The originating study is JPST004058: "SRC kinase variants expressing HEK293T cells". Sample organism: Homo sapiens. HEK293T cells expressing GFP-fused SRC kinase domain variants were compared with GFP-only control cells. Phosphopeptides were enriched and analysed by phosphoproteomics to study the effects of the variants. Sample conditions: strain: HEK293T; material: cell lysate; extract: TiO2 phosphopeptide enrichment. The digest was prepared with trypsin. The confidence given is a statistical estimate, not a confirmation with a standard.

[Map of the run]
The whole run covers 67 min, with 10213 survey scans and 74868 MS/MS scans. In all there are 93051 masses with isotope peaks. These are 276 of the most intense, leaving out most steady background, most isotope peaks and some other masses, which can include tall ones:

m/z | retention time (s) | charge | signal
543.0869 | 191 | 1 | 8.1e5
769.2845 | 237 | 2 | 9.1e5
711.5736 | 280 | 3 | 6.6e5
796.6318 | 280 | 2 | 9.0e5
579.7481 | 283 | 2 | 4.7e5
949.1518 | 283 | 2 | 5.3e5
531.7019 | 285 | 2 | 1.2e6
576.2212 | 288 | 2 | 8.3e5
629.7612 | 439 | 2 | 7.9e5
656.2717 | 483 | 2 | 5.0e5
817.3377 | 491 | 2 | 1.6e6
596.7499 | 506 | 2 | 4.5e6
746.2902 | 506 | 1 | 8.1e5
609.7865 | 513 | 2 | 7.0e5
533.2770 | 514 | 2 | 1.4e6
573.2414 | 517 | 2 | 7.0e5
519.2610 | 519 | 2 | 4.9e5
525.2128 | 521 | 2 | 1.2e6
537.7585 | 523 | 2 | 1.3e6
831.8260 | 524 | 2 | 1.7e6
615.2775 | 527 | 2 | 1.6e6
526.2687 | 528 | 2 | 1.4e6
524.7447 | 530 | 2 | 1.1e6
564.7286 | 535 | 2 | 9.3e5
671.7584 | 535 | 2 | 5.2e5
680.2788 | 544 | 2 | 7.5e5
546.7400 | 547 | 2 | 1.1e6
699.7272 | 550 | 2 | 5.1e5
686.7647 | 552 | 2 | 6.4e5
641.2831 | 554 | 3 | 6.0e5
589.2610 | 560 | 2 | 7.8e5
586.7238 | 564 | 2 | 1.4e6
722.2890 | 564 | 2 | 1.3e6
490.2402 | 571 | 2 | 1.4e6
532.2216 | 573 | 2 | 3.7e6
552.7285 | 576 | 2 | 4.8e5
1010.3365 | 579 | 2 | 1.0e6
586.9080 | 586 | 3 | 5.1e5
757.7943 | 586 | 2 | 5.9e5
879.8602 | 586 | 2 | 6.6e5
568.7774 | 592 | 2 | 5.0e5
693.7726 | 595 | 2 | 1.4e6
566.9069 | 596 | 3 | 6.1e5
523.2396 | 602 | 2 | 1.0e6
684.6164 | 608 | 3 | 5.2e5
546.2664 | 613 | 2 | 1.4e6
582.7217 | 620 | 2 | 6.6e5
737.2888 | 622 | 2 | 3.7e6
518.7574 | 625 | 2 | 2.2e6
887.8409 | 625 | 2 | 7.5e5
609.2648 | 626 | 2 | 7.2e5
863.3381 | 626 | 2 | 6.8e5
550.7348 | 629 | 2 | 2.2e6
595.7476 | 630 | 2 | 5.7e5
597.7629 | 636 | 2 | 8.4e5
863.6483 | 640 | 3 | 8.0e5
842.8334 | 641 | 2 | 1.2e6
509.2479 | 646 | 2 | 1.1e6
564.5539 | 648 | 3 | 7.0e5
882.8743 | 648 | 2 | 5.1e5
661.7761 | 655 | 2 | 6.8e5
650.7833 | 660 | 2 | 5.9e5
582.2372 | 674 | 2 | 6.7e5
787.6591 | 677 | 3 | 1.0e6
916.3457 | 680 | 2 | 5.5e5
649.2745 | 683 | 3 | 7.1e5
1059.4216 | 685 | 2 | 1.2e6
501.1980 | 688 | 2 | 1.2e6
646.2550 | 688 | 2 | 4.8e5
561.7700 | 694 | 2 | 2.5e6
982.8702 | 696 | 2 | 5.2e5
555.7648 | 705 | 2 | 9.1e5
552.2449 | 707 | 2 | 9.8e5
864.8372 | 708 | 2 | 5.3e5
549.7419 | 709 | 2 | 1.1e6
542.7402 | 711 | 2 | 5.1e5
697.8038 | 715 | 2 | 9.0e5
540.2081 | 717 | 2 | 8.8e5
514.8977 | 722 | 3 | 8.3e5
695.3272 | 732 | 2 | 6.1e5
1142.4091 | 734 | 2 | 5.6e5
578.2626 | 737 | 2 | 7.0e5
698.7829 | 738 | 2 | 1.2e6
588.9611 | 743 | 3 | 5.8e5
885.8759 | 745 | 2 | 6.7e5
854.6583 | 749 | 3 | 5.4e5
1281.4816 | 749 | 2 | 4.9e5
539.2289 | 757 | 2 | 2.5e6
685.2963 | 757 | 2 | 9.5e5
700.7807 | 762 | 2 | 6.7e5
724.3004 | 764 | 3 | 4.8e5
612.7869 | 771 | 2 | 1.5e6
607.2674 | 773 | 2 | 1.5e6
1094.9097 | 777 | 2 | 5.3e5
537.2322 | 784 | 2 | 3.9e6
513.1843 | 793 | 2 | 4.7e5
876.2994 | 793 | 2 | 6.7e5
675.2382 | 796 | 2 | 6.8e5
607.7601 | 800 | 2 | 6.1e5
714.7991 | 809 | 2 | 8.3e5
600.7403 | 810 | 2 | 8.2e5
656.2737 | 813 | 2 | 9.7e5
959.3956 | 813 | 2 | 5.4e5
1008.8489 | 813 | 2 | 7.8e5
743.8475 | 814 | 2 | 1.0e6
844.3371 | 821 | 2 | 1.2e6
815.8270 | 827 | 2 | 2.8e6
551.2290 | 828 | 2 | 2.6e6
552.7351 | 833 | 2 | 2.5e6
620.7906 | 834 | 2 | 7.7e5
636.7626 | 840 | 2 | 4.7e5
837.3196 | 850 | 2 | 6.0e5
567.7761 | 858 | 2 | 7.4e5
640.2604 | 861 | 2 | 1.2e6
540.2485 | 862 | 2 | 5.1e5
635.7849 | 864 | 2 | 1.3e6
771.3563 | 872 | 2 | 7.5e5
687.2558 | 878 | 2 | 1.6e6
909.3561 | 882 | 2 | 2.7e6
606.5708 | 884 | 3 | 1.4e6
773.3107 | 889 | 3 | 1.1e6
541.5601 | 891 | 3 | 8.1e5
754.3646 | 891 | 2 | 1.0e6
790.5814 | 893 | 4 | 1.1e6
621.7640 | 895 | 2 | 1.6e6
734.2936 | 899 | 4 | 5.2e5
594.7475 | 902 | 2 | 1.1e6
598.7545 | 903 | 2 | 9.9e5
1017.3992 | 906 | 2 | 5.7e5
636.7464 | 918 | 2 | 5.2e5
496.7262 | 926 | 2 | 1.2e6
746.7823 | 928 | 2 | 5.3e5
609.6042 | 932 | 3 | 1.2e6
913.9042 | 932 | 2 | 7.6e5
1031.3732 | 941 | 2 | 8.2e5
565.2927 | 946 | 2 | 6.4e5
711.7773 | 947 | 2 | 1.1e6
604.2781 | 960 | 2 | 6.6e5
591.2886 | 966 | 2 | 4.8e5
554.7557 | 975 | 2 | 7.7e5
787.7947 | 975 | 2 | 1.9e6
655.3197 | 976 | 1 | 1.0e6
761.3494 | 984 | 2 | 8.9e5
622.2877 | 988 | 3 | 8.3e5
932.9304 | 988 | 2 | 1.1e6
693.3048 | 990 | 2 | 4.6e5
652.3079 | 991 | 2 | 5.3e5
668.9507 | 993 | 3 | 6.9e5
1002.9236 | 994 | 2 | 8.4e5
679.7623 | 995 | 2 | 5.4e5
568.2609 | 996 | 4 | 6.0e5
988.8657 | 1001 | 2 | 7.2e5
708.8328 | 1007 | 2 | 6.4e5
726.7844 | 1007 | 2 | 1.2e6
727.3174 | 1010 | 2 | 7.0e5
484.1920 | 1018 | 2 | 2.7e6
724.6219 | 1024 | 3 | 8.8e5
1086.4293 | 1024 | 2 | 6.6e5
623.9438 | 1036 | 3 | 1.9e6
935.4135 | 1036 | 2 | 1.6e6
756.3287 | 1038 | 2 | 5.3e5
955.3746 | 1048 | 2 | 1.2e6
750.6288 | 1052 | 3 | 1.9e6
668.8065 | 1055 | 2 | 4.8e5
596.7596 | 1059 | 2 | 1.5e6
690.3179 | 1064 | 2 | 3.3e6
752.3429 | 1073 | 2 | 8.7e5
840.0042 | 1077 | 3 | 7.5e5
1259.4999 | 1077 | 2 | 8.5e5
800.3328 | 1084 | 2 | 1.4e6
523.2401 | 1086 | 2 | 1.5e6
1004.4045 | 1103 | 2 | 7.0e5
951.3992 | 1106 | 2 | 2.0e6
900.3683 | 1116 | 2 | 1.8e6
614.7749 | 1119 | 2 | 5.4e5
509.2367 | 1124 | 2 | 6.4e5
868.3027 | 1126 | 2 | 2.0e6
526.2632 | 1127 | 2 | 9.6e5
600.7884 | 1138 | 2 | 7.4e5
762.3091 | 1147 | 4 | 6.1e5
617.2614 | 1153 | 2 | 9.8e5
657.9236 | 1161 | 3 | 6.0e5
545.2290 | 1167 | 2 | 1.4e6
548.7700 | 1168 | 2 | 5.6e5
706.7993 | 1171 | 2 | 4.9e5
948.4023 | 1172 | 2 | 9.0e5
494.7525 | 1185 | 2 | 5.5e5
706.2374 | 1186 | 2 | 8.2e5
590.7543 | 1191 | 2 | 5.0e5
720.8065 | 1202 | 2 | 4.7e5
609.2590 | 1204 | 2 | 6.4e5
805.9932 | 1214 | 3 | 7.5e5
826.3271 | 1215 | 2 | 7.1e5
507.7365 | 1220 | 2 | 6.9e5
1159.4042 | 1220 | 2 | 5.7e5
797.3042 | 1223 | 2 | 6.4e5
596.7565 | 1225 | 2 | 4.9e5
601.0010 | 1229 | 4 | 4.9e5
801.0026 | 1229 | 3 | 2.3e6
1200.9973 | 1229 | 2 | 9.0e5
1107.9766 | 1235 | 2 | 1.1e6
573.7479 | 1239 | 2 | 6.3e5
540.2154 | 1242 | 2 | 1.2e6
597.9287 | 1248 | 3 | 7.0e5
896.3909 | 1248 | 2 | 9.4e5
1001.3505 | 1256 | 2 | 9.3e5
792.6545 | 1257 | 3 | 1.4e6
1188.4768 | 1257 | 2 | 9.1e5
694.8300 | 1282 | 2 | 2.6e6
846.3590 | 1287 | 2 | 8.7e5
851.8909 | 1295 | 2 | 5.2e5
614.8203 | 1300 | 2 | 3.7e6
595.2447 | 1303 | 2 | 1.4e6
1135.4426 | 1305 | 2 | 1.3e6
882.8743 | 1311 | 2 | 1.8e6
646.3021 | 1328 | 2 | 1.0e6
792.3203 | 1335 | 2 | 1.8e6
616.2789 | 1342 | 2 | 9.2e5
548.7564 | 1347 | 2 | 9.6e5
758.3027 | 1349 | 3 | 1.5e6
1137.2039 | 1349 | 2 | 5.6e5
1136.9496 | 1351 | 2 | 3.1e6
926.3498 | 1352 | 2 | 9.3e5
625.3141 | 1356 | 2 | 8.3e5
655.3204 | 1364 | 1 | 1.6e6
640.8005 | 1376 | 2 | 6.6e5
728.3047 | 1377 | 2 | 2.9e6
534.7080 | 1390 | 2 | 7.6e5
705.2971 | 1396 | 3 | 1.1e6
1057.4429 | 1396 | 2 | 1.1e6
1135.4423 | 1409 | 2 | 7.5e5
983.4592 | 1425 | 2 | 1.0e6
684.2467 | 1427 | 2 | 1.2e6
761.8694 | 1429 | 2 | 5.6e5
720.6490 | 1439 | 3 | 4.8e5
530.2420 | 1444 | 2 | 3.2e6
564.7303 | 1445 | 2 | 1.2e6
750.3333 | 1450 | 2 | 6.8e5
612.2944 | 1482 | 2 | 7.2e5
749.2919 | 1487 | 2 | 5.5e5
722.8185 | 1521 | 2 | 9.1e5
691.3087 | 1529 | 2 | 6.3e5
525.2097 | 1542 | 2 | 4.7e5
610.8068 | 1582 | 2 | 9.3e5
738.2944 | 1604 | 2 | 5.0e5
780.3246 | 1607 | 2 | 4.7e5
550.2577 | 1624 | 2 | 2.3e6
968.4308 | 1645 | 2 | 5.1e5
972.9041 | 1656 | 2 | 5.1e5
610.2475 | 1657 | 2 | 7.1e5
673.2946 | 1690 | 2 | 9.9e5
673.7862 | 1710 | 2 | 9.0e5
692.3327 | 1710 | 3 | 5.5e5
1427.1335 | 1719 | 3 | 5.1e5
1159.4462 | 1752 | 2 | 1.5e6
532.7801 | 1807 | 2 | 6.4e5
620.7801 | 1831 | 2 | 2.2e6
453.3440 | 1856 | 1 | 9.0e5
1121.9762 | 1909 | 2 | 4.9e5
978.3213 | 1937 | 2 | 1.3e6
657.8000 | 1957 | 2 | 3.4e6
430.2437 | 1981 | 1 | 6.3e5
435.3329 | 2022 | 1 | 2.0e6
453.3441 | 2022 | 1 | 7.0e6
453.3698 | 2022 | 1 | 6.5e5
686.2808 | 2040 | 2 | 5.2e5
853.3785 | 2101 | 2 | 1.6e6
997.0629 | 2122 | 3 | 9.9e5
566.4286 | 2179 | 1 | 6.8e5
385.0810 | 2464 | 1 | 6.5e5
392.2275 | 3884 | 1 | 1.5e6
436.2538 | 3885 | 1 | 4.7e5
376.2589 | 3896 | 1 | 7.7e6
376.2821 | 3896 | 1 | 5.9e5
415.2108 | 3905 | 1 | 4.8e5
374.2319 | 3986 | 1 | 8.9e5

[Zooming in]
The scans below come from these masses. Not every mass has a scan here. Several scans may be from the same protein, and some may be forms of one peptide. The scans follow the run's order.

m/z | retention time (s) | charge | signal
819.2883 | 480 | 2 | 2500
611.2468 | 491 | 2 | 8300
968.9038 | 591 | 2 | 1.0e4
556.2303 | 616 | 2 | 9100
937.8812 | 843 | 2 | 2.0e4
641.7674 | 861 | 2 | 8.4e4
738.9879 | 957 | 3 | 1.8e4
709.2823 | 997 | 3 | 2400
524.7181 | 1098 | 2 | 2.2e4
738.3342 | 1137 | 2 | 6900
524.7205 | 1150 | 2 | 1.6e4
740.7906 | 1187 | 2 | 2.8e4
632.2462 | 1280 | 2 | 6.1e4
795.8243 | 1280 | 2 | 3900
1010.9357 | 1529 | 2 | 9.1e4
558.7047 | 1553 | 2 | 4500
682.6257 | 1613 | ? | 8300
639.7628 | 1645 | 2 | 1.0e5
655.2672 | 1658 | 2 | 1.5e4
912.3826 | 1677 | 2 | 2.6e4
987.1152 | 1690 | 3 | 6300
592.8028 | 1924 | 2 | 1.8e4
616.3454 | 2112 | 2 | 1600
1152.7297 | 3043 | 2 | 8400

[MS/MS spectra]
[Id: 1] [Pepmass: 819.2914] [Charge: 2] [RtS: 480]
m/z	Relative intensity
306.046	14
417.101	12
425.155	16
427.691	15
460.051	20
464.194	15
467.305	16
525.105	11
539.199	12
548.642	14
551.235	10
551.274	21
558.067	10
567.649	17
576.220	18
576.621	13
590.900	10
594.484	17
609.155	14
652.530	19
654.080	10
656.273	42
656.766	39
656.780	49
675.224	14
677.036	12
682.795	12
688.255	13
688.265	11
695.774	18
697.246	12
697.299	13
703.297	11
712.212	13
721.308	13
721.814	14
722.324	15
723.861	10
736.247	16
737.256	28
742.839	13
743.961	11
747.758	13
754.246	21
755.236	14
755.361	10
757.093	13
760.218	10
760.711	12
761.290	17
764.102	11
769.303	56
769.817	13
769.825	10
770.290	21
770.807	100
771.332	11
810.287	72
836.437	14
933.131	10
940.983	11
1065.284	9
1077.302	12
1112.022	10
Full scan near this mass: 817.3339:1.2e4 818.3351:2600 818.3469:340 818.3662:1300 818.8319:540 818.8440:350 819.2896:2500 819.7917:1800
Leading candidate: no reliable match

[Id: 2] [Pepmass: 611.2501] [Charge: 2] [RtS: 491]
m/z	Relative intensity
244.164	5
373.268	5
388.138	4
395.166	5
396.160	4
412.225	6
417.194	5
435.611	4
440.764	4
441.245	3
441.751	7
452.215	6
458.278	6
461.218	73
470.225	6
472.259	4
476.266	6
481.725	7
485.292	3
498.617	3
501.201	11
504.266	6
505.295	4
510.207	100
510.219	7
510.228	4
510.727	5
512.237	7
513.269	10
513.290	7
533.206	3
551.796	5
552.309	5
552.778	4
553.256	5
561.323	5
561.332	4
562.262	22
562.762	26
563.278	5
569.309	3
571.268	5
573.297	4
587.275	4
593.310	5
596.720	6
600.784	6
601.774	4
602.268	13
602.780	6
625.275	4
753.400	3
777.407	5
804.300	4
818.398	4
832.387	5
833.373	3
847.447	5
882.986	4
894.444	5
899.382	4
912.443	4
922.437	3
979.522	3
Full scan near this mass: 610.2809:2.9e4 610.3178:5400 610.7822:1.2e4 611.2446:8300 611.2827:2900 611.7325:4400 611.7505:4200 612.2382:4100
Leading candidate: ISSERS[Phospho]GT[Phospho]PK
Posterior probability: 0.55
Other candidates: IS[Phospho]SERSGT[Phospho]PK, probability 0.10; ISS[Phospho]ERSGT[Phospho]PK, probability 0.10; IS[Phospho]SERS[Phospho]GTPK, probability 0.05; other, probability 0.20
The site of the modification is ambiguous.
From: Ankycorbin (RAI14, Q9P0K7), if the peptide is right
Explained peaks (first sequence):
244.164: y2
417.194: b4
573.297: b5
562.262: prec-98^2+
562.762: prec-98^2+ M+1

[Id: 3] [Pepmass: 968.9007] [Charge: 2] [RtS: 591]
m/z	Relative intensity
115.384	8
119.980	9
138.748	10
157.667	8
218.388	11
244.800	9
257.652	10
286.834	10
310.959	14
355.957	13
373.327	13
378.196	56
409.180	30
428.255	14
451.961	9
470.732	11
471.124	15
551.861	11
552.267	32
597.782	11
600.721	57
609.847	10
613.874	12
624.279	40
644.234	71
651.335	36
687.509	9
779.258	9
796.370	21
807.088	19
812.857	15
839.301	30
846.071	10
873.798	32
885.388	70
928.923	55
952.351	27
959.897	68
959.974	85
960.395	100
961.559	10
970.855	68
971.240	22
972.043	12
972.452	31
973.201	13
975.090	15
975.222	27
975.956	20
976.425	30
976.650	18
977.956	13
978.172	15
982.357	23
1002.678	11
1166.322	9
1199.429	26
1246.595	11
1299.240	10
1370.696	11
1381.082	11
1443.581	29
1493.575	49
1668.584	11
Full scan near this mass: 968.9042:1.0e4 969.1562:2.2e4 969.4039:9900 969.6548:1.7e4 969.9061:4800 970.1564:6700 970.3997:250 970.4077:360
Leading candidate: PSSHSQY[Phospho]TSSGSVSSSGSK
Posterior probability: 0.35
Other candidates: PSSHSQYT[Phospho]SSGSVSSSGSK, probability 0.05; PSSHSQYTS[Phospho]SGSVSSSGSK, probability 0.05; other, probability 0.55
The site of the modification is ambiguous.
From: Mediator of RNA polymerase II transcription subunit 1 (MED1, Q15648), if the peptide is right
Explained peaks (first sequence):
378.196: y4
552.267: y6
651.335: y7
409.180: b4
624.279: b6
1199.429: b11
959.897: prec-18^2+
960.395: prec-17^2+

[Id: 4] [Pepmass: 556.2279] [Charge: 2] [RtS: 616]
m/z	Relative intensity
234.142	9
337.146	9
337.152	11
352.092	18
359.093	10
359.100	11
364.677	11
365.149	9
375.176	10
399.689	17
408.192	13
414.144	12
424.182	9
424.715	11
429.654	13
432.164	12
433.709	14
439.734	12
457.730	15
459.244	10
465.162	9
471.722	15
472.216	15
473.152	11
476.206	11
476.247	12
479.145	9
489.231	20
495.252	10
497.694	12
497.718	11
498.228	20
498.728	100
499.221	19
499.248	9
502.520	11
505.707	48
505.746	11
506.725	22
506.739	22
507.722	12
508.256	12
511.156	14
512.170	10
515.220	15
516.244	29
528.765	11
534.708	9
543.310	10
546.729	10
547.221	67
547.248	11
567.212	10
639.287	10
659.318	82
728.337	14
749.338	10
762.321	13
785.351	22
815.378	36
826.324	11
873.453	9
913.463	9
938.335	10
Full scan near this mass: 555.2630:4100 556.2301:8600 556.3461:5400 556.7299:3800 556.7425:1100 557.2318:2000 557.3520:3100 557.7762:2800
Leading candidate: TPSS[Phospho]PC[Carbamidomethyl]PASK
Posterior probability: 0.99
From: Inner centromere protein (INCENP, Q9NQS7)
Explained peaks:
234.142: y2
659.318: y6
826.324: y7
505.707: y9^2+
728.337: y7-98
364.677: y7-98^2+
815.378: y8-98
408.192: y8-98^2+
547.221: prec-18^2+
352.092: int. PSS[Phospho]

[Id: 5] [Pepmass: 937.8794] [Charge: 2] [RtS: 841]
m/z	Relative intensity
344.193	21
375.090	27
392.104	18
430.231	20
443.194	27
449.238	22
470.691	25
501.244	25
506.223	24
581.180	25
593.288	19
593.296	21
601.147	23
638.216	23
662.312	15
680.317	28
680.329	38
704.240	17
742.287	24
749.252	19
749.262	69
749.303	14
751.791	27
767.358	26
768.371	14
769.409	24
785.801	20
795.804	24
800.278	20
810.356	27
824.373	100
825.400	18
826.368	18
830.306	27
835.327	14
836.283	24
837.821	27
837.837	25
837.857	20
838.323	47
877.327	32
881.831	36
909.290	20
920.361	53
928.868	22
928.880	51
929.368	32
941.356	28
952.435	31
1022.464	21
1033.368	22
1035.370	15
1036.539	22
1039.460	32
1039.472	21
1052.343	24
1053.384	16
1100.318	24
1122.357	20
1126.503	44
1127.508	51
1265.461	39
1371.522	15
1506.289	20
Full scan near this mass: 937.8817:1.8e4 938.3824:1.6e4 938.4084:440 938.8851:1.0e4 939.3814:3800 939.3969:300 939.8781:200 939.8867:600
Leading candidate: LSSSMY[Phospho]SSQGSSGSSQSK
Posterior probability: 0.95
From: Mediator of RNA polymerase II transcription subunit 1 (MED1, Q15648)
Explained peaks:
449.238: y4
593.288: y6
680.317: y7
767.358: y8
824.373: y9
952.435: y10
1039.460: y11
1126.503: y12
837.821: y16^2+
506.223: b5
749.262: b6
836.283: b7
344.193: y3-18
662.312: y7-18
742.287: y14-17^2+
785.801: y15-17^2+
1033.368: b9-18
1265.461: b12-17
928.868: prec-18^2+
929.368: prec-17^2+
838.323: y16^2+ M+1
1127.508: y12 M+1

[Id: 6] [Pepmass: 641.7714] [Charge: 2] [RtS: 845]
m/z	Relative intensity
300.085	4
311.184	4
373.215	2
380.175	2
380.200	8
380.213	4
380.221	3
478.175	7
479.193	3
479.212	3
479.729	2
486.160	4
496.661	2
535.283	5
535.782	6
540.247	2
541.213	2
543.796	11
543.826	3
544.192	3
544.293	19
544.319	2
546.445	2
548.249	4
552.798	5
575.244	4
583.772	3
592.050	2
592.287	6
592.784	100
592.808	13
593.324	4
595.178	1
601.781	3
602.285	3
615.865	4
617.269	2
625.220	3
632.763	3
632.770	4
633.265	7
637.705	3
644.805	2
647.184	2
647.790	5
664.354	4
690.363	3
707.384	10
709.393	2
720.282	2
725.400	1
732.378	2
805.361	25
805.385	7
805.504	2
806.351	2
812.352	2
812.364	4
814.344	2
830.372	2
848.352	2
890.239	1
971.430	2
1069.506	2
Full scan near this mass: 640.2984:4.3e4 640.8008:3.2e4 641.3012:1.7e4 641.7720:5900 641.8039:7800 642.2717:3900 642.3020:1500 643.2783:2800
Leading candidate: RGPS[Phospho]PPAS[Phospho]PTR
Posterior probability: 0.65
Other candidates: RGPS[Phospho]PPASPT[Phospho]R, probability 0.35
The site of the modification is ambiguous.
From: Serine/threonine-protein kinase N3 (PKN3, Q6P5Z2)
Explained peaks (first sequence):
373.215: y3
805.361: y7
311.184: b3
478.175: b4
575.244: b5
707.384: y7-98
971.430: y9-98
380.200: b4-98
812.352: b8-98
592.784: prec-98^2+
632.763: prec-18^2+
633.265: prec-17^2+

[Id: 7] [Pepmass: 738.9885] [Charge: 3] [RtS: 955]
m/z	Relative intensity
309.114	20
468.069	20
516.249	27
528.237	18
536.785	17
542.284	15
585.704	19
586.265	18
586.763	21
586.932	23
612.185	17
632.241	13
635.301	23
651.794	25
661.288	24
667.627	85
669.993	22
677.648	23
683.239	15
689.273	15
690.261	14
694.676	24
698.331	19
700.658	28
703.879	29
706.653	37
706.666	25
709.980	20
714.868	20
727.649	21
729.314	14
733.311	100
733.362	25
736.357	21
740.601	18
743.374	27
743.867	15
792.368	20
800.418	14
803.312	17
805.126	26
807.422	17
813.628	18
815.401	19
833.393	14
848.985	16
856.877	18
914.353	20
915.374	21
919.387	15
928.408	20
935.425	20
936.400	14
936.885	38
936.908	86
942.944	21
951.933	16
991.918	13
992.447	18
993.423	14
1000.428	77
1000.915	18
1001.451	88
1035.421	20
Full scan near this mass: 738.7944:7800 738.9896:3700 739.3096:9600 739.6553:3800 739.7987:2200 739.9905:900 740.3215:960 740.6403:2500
Leading candidate: SQQC[Carbamidomethyl]QGNELTRPSAS[Phospho]SQEK
Posterior probability: 0.40
Other candidates: SQQC[Carbamidomethyl]QGNELTRPSASS[Phospho]QEK, probability 0.25; SQQC[Carbamidomethyl]QGNELTRPS[Phospho]ASSQEK, probability 0.15; SQQC[Carbamidomethyl]QGNELT[Phospho]RPSASSQEK, probability 0.10
The site of the modification is ambiguous.
From: Transcription termination factor 2 (TTF2, Q9UNY4)
Explained peaks (first sequence):
792.368: y14^2+
936.400: y16^2+
1000.428: y17^2+
709.980: y18^3+
632.241: b5
689.273: b6
803.312: b7
651.794: b11^2+
815.401: y8-98
714.868: y13-98^2+
743.374: y14-98^2+
991.918: y17-17^2+
914.353: b8-18
733.311: prec-17^3+

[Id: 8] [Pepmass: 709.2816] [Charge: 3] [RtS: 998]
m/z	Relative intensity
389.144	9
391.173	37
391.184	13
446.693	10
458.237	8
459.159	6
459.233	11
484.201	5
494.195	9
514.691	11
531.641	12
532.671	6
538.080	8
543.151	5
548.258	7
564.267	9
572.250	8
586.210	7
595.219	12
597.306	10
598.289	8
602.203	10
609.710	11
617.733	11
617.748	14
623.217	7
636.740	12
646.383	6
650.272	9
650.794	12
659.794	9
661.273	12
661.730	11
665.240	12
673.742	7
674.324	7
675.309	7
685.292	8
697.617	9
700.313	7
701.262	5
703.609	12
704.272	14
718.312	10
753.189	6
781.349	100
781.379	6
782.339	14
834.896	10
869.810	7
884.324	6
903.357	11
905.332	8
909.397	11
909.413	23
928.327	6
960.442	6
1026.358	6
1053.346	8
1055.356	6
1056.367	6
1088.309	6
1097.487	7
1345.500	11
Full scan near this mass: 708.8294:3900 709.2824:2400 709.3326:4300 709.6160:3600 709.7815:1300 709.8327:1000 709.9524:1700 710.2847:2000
Leading candidate: DGSSNHVY[Phospho]NYQPC[Carbamidomethyl]DHPR
Posterior probability: 0.30
Other candidates: DGSSNHVYNY[Phospho]QPC[Carbamidomethyl]DHPR, probability 0.10; DGSS[Phospho]NHVYNYQPC[Carbamidomethyl]DHPR, probability 0.10; DGS[Phospho]SNHVYNYQPC[Carbamidomethyl]DHPR, probability 0.05; other, probability 0.45
The site of the modification is ambiguous.
From: Histone-lysine N-methyltransferase EZH2 (EZH2, Q15910), if the peptide is right
Explained peaks (first sequence):
781.349: y6
391.173: y6^2+
909.397: y7
1345.500: b11
446.693: y7-17^2+
703.609: prec-17^3+

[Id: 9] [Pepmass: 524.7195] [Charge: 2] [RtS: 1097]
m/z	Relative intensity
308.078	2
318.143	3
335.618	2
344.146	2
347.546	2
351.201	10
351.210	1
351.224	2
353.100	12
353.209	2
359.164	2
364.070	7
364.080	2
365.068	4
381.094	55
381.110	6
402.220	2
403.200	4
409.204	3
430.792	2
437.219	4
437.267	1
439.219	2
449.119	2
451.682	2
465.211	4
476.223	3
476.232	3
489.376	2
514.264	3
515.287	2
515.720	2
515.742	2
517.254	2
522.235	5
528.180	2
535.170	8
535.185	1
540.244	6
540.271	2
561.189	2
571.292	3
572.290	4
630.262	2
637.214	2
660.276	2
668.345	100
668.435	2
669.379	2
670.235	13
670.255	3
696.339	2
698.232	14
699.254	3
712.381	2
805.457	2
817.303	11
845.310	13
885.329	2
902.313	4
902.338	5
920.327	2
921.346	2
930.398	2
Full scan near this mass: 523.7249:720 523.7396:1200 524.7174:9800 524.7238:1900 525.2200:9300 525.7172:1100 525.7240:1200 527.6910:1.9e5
Leading candidate: Y[Phospho]HPGYFGK
Posterior probability: 0.99
From: Large ribosomal subunit protein uL15 (RPL27A, P46776)
Explained peaks:
351.201: y3
514.264: y4
571.292: y5
668.345: y6
403.200: y7^2+
381.094: b2
535.170: b4
698.232: b5
845.310: b6
902.313: b7
353.100: a2
670.235: a5
817.303: a6
515.720: prec-18^2+
318.143: int. PGY
465.211: int. PGYF
522.235: int. PGYFG

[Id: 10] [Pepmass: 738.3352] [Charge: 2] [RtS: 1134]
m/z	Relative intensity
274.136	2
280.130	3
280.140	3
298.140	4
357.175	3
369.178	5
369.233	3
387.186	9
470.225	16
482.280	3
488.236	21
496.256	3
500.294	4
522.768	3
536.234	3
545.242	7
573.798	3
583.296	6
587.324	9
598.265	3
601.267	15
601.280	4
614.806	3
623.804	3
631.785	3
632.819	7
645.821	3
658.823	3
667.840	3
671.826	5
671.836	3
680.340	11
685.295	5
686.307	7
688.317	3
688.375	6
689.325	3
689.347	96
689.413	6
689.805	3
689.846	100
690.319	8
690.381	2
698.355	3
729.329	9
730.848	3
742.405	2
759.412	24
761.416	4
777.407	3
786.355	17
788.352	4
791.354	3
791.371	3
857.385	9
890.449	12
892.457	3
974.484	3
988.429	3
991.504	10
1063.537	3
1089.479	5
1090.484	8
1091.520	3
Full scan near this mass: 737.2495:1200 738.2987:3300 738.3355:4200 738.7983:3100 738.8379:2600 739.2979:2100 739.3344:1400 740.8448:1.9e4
Leading candidate: [Acetyl]-ATTATMATSGS[Phospho]ARK
Posterior probability: 0.95
From: Eukaryotic initiation factor 4A-III (EIF4A3, P38919)
Explained peaks:
598.265: y5
685.295: y6
786.355: y7
857.385: y8
988.429: y9
1089.479: y10
545.242: y10^2+
387.186: b4
488.236: b5
690.319: b7
791.354: b8
500.294: y5-98
587.324: y6-98
688.375: y7-98
759.412: y8-98
890.449: y9-98
991.504: y10-98
496.256: y10-98^2+
536.234: y10-18^2+
632.819: y13-98^2+
298.140: b3-18
369.178: b4-18
470.225: b5-18
601.267: b6-18
689.347: prec-98^2+
729.329: prec-18^2+
689.846: prec-98^2+ M+1

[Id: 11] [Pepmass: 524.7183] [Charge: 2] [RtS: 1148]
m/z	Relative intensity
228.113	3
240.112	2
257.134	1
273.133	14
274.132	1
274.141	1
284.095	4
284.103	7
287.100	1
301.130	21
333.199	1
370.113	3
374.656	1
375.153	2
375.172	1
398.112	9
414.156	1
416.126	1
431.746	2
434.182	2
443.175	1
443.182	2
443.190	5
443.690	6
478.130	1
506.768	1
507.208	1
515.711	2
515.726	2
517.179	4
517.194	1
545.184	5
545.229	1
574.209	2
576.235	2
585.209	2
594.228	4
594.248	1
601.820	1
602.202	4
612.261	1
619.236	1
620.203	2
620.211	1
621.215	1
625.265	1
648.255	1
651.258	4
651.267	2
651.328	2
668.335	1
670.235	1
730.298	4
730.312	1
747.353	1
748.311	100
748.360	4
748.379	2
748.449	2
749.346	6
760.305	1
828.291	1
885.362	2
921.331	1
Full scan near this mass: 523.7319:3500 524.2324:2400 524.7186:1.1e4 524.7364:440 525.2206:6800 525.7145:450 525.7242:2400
Leading candidate: YHPGY[Phospho]FGK
Posterior probability: 0.99
From: Large ribosomal subunit protein uL15 (RPL27A, P46776)
Explained peaks:
594.228: y4
651.258: y5
748.311: y6
374.656: y6^2+
885.362: y7
443.190: y7^2+
301.130: b2
414.156: b6-18^2+
273.133: a2
515.711: prec-18^2+
398.112: int. PGY[Phospho]
545.184: int. PGY[Phospho]F
602.202: int. PGY[Phospho]FG

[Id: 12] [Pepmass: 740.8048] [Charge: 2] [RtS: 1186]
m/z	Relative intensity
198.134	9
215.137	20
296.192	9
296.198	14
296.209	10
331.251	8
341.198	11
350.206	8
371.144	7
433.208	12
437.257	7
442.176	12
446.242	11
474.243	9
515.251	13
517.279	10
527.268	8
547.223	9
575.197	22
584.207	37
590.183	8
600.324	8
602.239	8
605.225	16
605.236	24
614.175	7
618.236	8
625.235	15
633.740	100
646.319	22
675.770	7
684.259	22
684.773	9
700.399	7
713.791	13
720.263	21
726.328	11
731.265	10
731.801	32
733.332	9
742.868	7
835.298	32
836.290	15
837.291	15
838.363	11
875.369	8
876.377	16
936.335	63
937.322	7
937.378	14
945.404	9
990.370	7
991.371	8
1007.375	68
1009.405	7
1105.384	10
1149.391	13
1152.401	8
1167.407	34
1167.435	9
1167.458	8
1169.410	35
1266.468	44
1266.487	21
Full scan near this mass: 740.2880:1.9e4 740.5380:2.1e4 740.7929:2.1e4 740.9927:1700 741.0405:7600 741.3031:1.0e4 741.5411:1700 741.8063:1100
Leading candidate: ITVC[Carbamidomethyl]ATDDSY[Phospho]QK
Posterior probability: 0.99
From: RNA polymerase II elongation factor ELL (ELL, P55199)
Explained peaks:
605.236: y4
720.263: y5
835.298: y6
936.335: y7
1007.375: y8
1167.407: y9
584.207: y9^2+
1266.468: y10
633.740: y10^2+
684.259: y11^2+
215.137: b2
474.243: b4
646.319: b6
876.377: b8
1149.391: y9-18
575.197: y9-18^2+
625.235: y10-17^2+
296.198: b3-18
527.268: b5-18
945.404: b9-18
446.242: a4
731.801: prec-18^2+

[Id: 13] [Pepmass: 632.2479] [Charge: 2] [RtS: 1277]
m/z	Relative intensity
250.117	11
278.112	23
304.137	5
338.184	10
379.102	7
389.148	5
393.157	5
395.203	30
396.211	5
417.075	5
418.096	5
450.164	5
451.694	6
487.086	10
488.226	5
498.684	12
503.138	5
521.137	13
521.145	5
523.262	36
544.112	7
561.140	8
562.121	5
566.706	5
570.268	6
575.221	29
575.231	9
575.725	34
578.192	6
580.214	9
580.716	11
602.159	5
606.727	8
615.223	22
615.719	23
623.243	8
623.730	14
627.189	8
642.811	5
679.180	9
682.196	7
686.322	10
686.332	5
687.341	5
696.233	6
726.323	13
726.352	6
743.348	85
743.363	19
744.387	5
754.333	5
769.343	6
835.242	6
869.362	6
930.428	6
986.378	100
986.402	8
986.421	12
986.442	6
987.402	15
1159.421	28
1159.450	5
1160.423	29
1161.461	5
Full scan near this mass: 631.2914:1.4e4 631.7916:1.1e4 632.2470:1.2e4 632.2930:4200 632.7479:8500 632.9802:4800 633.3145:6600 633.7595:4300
Leading candidate: NYY[Phospho]GYQGYR
Posterior probability: 0.99
From: Heterogeneous nuclear ribonucleoprotein U-like protein 2 (HNRNPUL2, Q1KMD3)
Explained peaks:
338.184: y2
395.203: y3
523.262: y4
686.322: y5
743.348: y6
986.378: y7
575.221: y8^2+
278.112: b2
521.145: b3
726.323: y6-17
566.706: y8-17^2+
503.138: b3-18
561.140: b4-17
250.117: a2
623.243: prec-18^2+
623.730: prec-17^2+
627.189: int. YY[Phospho]GY
575.725: y8^2+ M+1

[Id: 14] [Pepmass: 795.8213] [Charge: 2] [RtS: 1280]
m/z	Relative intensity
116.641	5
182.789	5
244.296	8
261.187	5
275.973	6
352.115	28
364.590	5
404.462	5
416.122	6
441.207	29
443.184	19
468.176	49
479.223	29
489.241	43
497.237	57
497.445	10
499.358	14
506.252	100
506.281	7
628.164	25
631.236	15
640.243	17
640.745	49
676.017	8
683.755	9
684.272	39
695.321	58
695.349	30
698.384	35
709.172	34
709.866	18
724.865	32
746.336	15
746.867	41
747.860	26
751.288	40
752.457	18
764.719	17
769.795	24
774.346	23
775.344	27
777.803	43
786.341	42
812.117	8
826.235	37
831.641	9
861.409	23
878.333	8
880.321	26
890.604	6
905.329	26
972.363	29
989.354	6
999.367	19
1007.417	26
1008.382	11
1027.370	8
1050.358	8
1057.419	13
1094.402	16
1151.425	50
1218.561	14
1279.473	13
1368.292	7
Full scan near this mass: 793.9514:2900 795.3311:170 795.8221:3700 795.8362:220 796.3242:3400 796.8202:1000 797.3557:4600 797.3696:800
Leading candidate: [Gln->pyro-Glu]-QLSQGSEEY[Phospho]ETTR
Posterior probability: 0.99
From: RNA polymerase II elongation factor ELL (ELL, P55199)
Explained peaks:
506.252: y4
878.333: y6
1094.402: y8
1151.425: y9
1279.473: y10
640.243: y10^2+
683.755: y11^2+
497.237: b5
989.354: y7-18
631.236: y10-18^2+
479.223: b5-18

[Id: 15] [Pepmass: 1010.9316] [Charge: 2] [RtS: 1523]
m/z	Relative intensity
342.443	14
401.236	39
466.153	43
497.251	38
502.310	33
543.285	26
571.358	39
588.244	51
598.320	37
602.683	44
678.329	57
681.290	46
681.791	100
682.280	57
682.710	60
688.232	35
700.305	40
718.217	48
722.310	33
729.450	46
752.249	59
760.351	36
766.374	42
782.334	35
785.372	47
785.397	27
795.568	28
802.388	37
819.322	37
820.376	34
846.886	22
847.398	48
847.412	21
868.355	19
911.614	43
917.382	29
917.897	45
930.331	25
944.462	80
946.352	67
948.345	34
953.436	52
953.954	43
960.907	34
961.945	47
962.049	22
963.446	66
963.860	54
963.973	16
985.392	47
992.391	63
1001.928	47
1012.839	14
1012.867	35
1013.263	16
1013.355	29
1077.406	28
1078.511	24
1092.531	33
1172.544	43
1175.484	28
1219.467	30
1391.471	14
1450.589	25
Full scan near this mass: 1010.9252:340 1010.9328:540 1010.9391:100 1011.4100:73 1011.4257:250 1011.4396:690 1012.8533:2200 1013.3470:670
Leading candidate: STVLTNGEAAMQSS[Phospho]NSESK
Posterior probability: 0.25
Other candidates: STVLTNGEAAMQS[Phospho]SNSESK, probability 0.15; STVLTNGEAAMQSSNSES[Phospho]K, probability 0.10; STVLTNGEAAMQSSNS[Phospho]ESK, probability 0.10; other, probability 0.40
The site of the modification is ambiguous.
From: ATP-dependent RNA helicase DDX18 (DDX18, Q9NVP1), if the peptide is right
Explained peaks (first sequence):
946.352: y8
1077.406: y9
1219.467: y11
401.236: b4
802.388: b8
944.462: b10
598.320: b6-18
785.372: b8-17
961.945: prec-98^2+
1001.928: prec-18^2+

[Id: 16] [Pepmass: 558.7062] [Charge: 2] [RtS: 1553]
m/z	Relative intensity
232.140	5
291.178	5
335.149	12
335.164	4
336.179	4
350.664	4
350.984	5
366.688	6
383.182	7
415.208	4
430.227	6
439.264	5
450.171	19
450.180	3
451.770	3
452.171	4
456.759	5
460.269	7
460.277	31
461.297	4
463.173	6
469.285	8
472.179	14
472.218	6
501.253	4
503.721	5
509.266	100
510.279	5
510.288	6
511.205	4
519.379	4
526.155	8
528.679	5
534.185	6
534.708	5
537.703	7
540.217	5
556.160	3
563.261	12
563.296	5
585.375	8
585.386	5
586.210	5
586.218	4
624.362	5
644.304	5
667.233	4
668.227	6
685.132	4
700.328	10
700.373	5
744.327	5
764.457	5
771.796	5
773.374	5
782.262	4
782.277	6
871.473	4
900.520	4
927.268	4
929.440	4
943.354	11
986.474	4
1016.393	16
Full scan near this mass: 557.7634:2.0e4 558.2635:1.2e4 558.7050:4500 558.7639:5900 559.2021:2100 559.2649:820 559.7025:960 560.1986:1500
Leading candidate: [Acetyl]-MY[Phospho]HIDC[Carbamidomethyl]R
Posterior probability: 0.99
From: Isoform 2 of Proteasome adapter and scaffold protein ECM29 (ECPAS, Q5VYK3-2)
Explained peaks:
335.149: y2
450.180: y3
563.261: y4
700.328: y5
350.664: y5^2+
943.354: y6
472.179: y6^2+
667.233: b4
782.262: b5
463.173: y6-18^2+
526.155: a3

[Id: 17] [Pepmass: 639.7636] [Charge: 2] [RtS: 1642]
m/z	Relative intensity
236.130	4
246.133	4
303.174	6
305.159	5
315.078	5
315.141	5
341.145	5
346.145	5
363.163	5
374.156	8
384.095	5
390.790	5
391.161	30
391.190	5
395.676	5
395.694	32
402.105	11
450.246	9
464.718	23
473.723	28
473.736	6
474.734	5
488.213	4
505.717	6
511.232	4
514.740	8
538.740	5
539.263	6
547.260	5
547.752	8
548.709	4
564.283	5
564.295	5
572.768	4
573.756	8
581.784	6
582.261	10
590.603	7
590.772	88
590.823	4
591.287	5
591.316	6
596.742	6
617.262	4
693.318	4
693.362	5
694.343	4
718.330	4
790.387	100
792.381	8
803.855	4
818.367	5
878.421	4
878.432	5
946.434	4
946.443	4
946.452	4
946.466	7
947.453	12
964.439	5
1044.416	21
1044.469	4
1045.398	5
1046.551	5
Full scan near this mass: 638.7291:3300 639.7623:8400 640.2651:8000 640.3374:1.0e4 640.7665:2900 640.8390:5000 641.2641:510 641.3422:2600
Leading candidate: SFSS[Phospho]PENFQR
Posterior probability: 0.55
Other candidates: SFS[Phospho]SPENFQR, probability 0.40; S[Phospho]FSSPENFQR, probability 0.05
The site of the modification is ambiguous.
From: RNA-binding protein 7 (RBM7, Q9Y580)
Explained peaks (first sequence):
303.174: y2
450.246: y3
564.283: y4
693.318: y5
790.387: y6
395.694: y6^2+
1044.416: y8
547.260: y4-17
946.434: y8-98
473.723: y8-98^2+
391.161: b4-98
488.213: b5-98
617.262: b6-98
590.772: prec-98^2+
341.145: int. PEN
384.095: int. FSS[Phospho]-18
402.105: int. FSS[Phospho]

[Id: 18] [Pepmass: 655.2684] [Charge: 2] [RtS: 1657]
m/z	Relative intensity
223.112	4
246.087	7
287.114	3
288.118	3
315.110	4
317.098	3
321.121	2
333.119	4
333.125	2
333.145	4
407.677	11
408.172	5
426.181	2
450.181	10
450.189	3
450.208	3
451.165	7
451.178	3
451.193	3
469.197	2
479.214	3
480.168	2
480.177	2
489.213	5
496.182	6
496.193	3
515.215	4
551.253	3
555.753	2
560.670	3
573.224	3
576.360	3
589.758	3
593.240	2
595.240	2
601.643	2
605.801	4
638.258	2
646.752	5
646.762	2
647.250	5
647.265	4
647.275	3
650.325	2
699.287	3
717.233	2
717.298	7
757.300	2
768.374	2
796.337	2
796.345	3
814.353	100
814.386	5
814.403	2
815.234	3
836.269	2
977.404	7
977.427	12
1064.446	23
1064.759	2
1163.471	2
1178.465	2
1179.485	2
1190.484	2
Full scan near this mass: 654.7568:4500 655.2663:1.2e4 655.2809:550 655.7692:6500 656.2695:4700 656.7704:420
Leading candidate: MNSYPY[Phospho]LADR
Posterior probability: 0.99
From: RNA-binding protein 7 (RBM7, Q9Y580)
Explained peaks:
717.298: y5
814.353: y6
407.677: y6^2+
977.404: y7
489.213: y7^2+
1064.446: y8
1178.465: y9
589.758: y9^2+
246.087: b2
333.125: b3
496.182: b4
593.240: b5
836.269: b6
699.287: y5-18
796.337: y6-18
315.110: b3-18
646.752: prec-17^2+
647.250: prec-17^2+ M+1

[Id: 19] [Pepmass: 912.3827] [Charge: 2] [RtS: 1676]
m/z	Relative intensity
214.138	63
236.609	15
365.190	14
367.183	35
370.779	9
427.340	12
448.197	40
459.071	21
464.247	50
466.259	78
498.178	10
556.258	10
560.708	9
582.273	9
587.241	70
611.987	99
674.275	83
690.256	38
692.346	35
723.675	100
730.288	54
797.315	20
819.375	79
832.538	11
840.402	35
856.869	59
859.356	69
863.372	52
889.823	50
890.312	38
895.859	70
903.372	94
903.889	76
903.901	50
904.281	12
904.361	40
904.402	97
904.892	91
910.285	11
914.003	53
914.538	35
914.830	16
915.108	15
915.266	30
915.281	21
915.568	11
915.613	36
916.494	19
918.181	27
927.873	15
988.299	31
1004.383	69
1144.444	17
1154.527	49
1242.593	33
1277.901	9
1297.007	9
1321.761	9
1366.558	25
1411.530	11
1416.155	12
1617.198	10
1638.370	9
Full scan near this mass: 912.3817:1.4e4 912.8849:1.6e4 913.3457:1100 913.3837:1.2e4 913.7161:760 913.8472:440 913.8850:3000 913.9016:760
Leading candidate: GREDESY[Phospho]NISEVMSK
Posterior probability: 0.85
Other candidates: other, probability 0.15
From: Lymphoid-specific helicase (HELLS, Q9NRZ9)
Explained peaks:
365.190: y3
464.247: y4
1366.558: y11
587.241: b5
674.275: b6
1144.444: b9
730.288: b12^2+
797.315: y13-17^2+
903.372: prec-18^2+

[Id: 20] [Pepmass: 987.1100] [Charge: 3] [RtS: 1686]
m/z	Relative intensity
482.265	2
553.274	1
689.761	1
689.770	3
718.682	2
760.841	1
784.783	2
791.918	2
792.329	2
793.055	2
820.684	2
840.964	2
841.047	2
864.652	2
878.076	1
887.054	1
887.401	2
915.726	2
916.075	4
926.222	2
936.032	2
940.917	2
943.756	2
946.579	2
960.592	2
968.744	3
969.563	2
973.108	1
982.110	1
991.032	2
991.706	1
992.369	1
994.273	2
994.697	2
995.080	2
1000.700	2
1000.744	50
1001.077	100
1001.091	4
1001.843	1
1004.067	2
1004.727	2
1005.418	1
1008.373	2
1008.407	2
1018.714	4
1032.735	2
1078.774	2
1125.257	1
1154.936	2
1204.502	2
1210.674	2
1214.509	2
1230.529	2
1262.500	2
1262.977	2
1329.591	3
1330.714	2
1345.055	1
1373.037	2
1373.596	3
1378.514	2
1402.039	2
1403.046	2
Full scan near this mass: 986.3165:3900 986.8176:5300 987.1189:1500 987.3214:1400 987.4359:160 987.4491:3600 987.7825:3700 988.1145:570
Leading candidate: TLSPTPASATAPTSQGIPTS[Phospho]DEEST[Phospho]PKK
Posterior probability: 0.25
Other candidates: TLSPTPASATAPTSQGIPTSDEES[Phospho]T[Phospho]PKK, probability 0.20; TLSPTPASATAPTSQGIPT[Phospho]SDEEST[Phospho]PKK, probability 0.10; other, probability 0.45
The site of the modification is ambiguous.
From: Inner centromere protein (INCENP, Q9NQS7), if the peptide is right
Explained peaks (first sequence):
553.274: y4
1378.514: y11
689.761: y11^2+
1230.529: y23^2+
1329.591: y25^2+
915.726: y26^3+
1008.407: y18-17^2+
482.265: b5-18

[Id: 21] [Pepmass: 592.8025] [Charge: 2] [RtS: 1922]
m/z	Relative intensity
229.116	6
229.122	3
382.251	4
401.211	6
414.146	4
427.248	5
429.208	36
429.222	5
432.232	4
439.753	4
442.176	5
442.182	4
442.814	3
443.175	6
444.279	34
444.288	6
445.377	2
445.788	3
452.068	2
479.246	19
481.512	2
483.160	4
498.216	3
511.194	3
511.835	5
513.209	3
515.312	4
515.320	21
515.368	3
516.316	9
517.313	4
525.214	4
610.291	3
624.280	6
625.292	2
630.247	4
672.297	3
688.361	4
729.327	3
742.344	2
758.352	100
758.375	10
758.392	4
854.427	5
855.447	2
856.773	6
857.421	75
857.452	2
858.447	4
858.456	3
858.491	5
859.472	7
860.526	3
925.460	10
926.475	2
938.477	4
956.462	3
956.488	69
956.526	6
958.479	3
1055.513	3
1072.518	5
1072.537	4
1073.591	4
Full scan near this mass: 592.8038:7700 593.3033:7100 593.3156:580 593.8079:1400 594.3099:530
Leading candidate: EVVVY[Phospho]APLSK
Posterior probability: 0.99
From: Lymphoid-specific helicase (HELLS, Q9NRZ9)
Explained peaks:
444.279: y4
515.320: y5
758.352: y6
857.421: y7
429.208: y7^2+
956.488: y8
229.116: b2
427.248: b4
938.477: y8-18
442.176: int. VVY[Phospho]
511.194: int. VY[Phospho]AP
513.209: int. VVY[Phospho]A
525.214: int. Y[Phospho]APL

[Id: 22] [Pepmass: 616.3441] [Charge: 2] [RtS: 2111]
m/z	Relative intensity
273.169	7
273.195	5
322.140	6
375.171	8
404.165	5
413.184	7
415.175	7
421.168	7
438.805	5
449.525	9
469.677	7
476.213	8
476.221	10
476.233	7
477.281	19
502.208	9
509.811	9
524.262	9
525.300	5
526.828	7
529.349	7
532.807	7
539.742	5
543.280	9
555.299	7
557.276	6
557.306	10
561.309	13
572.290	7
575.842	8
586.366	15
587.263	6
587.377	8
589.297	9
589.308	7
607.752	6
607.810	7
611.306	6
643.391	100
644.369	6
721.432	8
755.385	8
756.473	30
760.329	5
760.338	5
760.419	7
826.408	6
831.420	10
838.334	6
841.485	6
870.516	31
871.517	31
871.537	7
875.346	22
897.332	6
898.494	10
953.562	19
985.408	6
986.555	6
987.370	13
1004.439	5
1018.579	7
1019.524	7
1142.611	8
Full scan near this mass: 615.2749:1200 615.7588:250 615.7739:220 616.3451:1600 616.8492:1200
Leading candidate: TLM[Oxidation]NLGGLAVAR
Posterior probability: 0.90
From: Transgelin-2 (TAGLN2, P37802)
Explained peaks:
529.349: y5
586.366: y6
643.391: y7
756.473: y8
870.516: y9
476.221: b4
589.297: b5
557.306: y11-17^2+
525.300: b5-64
561.309: a5
375.171: int. LM[Oxidation]N
871.517: y9 M+1

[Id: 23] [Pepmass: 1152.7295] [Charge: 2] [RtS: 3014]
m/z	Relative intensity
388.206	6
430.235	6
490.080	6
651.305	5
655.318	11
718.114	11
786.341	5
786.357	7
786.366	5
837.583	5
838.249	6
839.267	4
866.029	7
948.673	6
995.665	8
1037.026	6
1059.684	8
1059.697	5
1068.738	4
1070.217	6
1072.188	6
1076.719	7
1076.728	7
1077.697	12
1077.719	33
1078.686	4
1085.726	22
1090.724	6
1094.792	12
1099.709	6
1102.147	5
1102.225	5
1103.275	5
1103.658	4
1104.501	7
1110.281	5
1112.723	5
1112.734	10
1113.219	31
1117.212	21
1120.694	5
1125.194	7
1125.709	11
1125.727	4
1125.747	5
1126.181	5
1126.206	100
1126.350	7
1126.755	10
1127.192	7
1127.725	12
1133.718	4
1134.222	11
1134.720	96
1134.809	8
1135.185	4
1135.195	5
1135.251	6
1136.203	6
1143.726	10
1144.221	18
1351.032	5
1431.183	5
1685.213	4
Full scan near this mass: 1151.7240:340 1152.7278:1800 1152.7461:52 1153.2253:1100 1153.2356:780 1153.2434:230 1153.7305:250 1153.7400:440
Leading candidate: unknown

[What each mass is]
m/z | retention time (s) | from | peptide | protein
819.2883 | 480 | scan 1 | unknown | -
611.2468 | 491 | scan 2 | ISSERS[Phospho]GT[Phospho]PK (uncertain) | RAI14, if the peptide is right
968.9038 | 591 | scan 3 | PSSHSQY[Phospho]TSSGSVSSSGSK (only a guess) | MED1, if the peptide is right
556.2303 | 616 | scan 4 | TPSS[Phospho]PC[Carbamidomethyl]PASK | INCENP
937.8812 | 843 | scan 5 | LSSSMY[Phospho]SSQGSSGSSQSK | MED1
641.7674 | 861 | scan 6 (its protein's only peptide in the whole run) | RGPS[Phospho]PPAS[Phospho]PTR (site uncertain) | PKN3 (rests on one peptide)
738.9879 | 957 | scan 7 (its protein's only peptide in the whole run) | SQQC[Carbamidomethyl]QGNELTRPSAS[Phospho]SQEK (site uncertain) | TTF2 (rests on one peptide)
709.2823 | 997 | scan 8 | DGSSNHVY[Phospho]NYQPC[Carbamidomethyl]DHPR (only a guess) | EZH2, if the peptide is right
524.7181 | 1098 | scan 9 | Y[Phospho]HPGYFGK | RPL27A
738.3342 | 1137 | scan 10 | [Acetyl]-ATTATMATSGS[Phospho]ARK | EIF4A3
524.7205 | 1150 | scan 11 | YHPGY[Phospho]FGK | RPL27A
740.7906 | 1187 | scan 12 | ITVC[Carbamidomethyl]ATDDSY[Phospho]QK | ELL
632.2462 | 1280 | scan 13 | NYY[Phospho]GYQGYR | HNRNPUL2
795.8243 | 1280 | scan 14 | [Gln->pyro-Glu]-QLSQGSEEY[Phospho]ETTR | ELL
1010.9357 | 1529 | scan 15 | STVLTNGEAAMQSS[Phospho]NSESK (only a guess) | DDX18, if the peptide is right
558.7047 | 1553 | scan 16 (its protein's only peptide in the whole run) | [Acetyl]-MY[Phospho]HIDC[Carbamidomethyl]R | ECPAS (rests on one peptide)
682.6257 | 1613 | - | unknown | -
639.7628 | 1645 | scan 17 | SFSS[Phospho]PENFQR (site uncertain) | RBM7
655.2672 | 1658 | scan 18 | MNSYPY[Phospho]LADR | RBM7
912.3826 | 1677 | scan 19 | GREDESY[Phospho]NISEVMSK | HELLS
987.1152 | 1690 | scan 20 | TLSPTPASATAPTSQGIPTS[Phospho]DEEST[Phospho]PKK (only a guess) | INCENP, if the peptide is right
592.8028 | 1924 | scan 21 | EVVVY[Phospho]APLSK | HELLS
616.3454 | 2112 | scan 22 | TLM[Oxidation]NLGGLAVAR | TAGLN2
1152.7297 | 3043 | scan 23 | unknown | -

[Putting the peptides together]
- Scans 12 and 14: 2 peptides of RNA polymerase II elongation factor ELL (ELL, P55199). These scans cover residues 118-129 and 559-571 of its 621 residues.
- Scans 17 and 18: 2 peptides of RNA-binding protein 7 (RBM7, Q9Y580). These scans cover residues 134-143 and 202-211 of its 266 residues.
- Scans 19 and 21: 2 peptides of Lymphoid-specific helicase (HELLS, Q9NRZ9). These scans cover residues 130-144 and 465-474 of its 838 residues.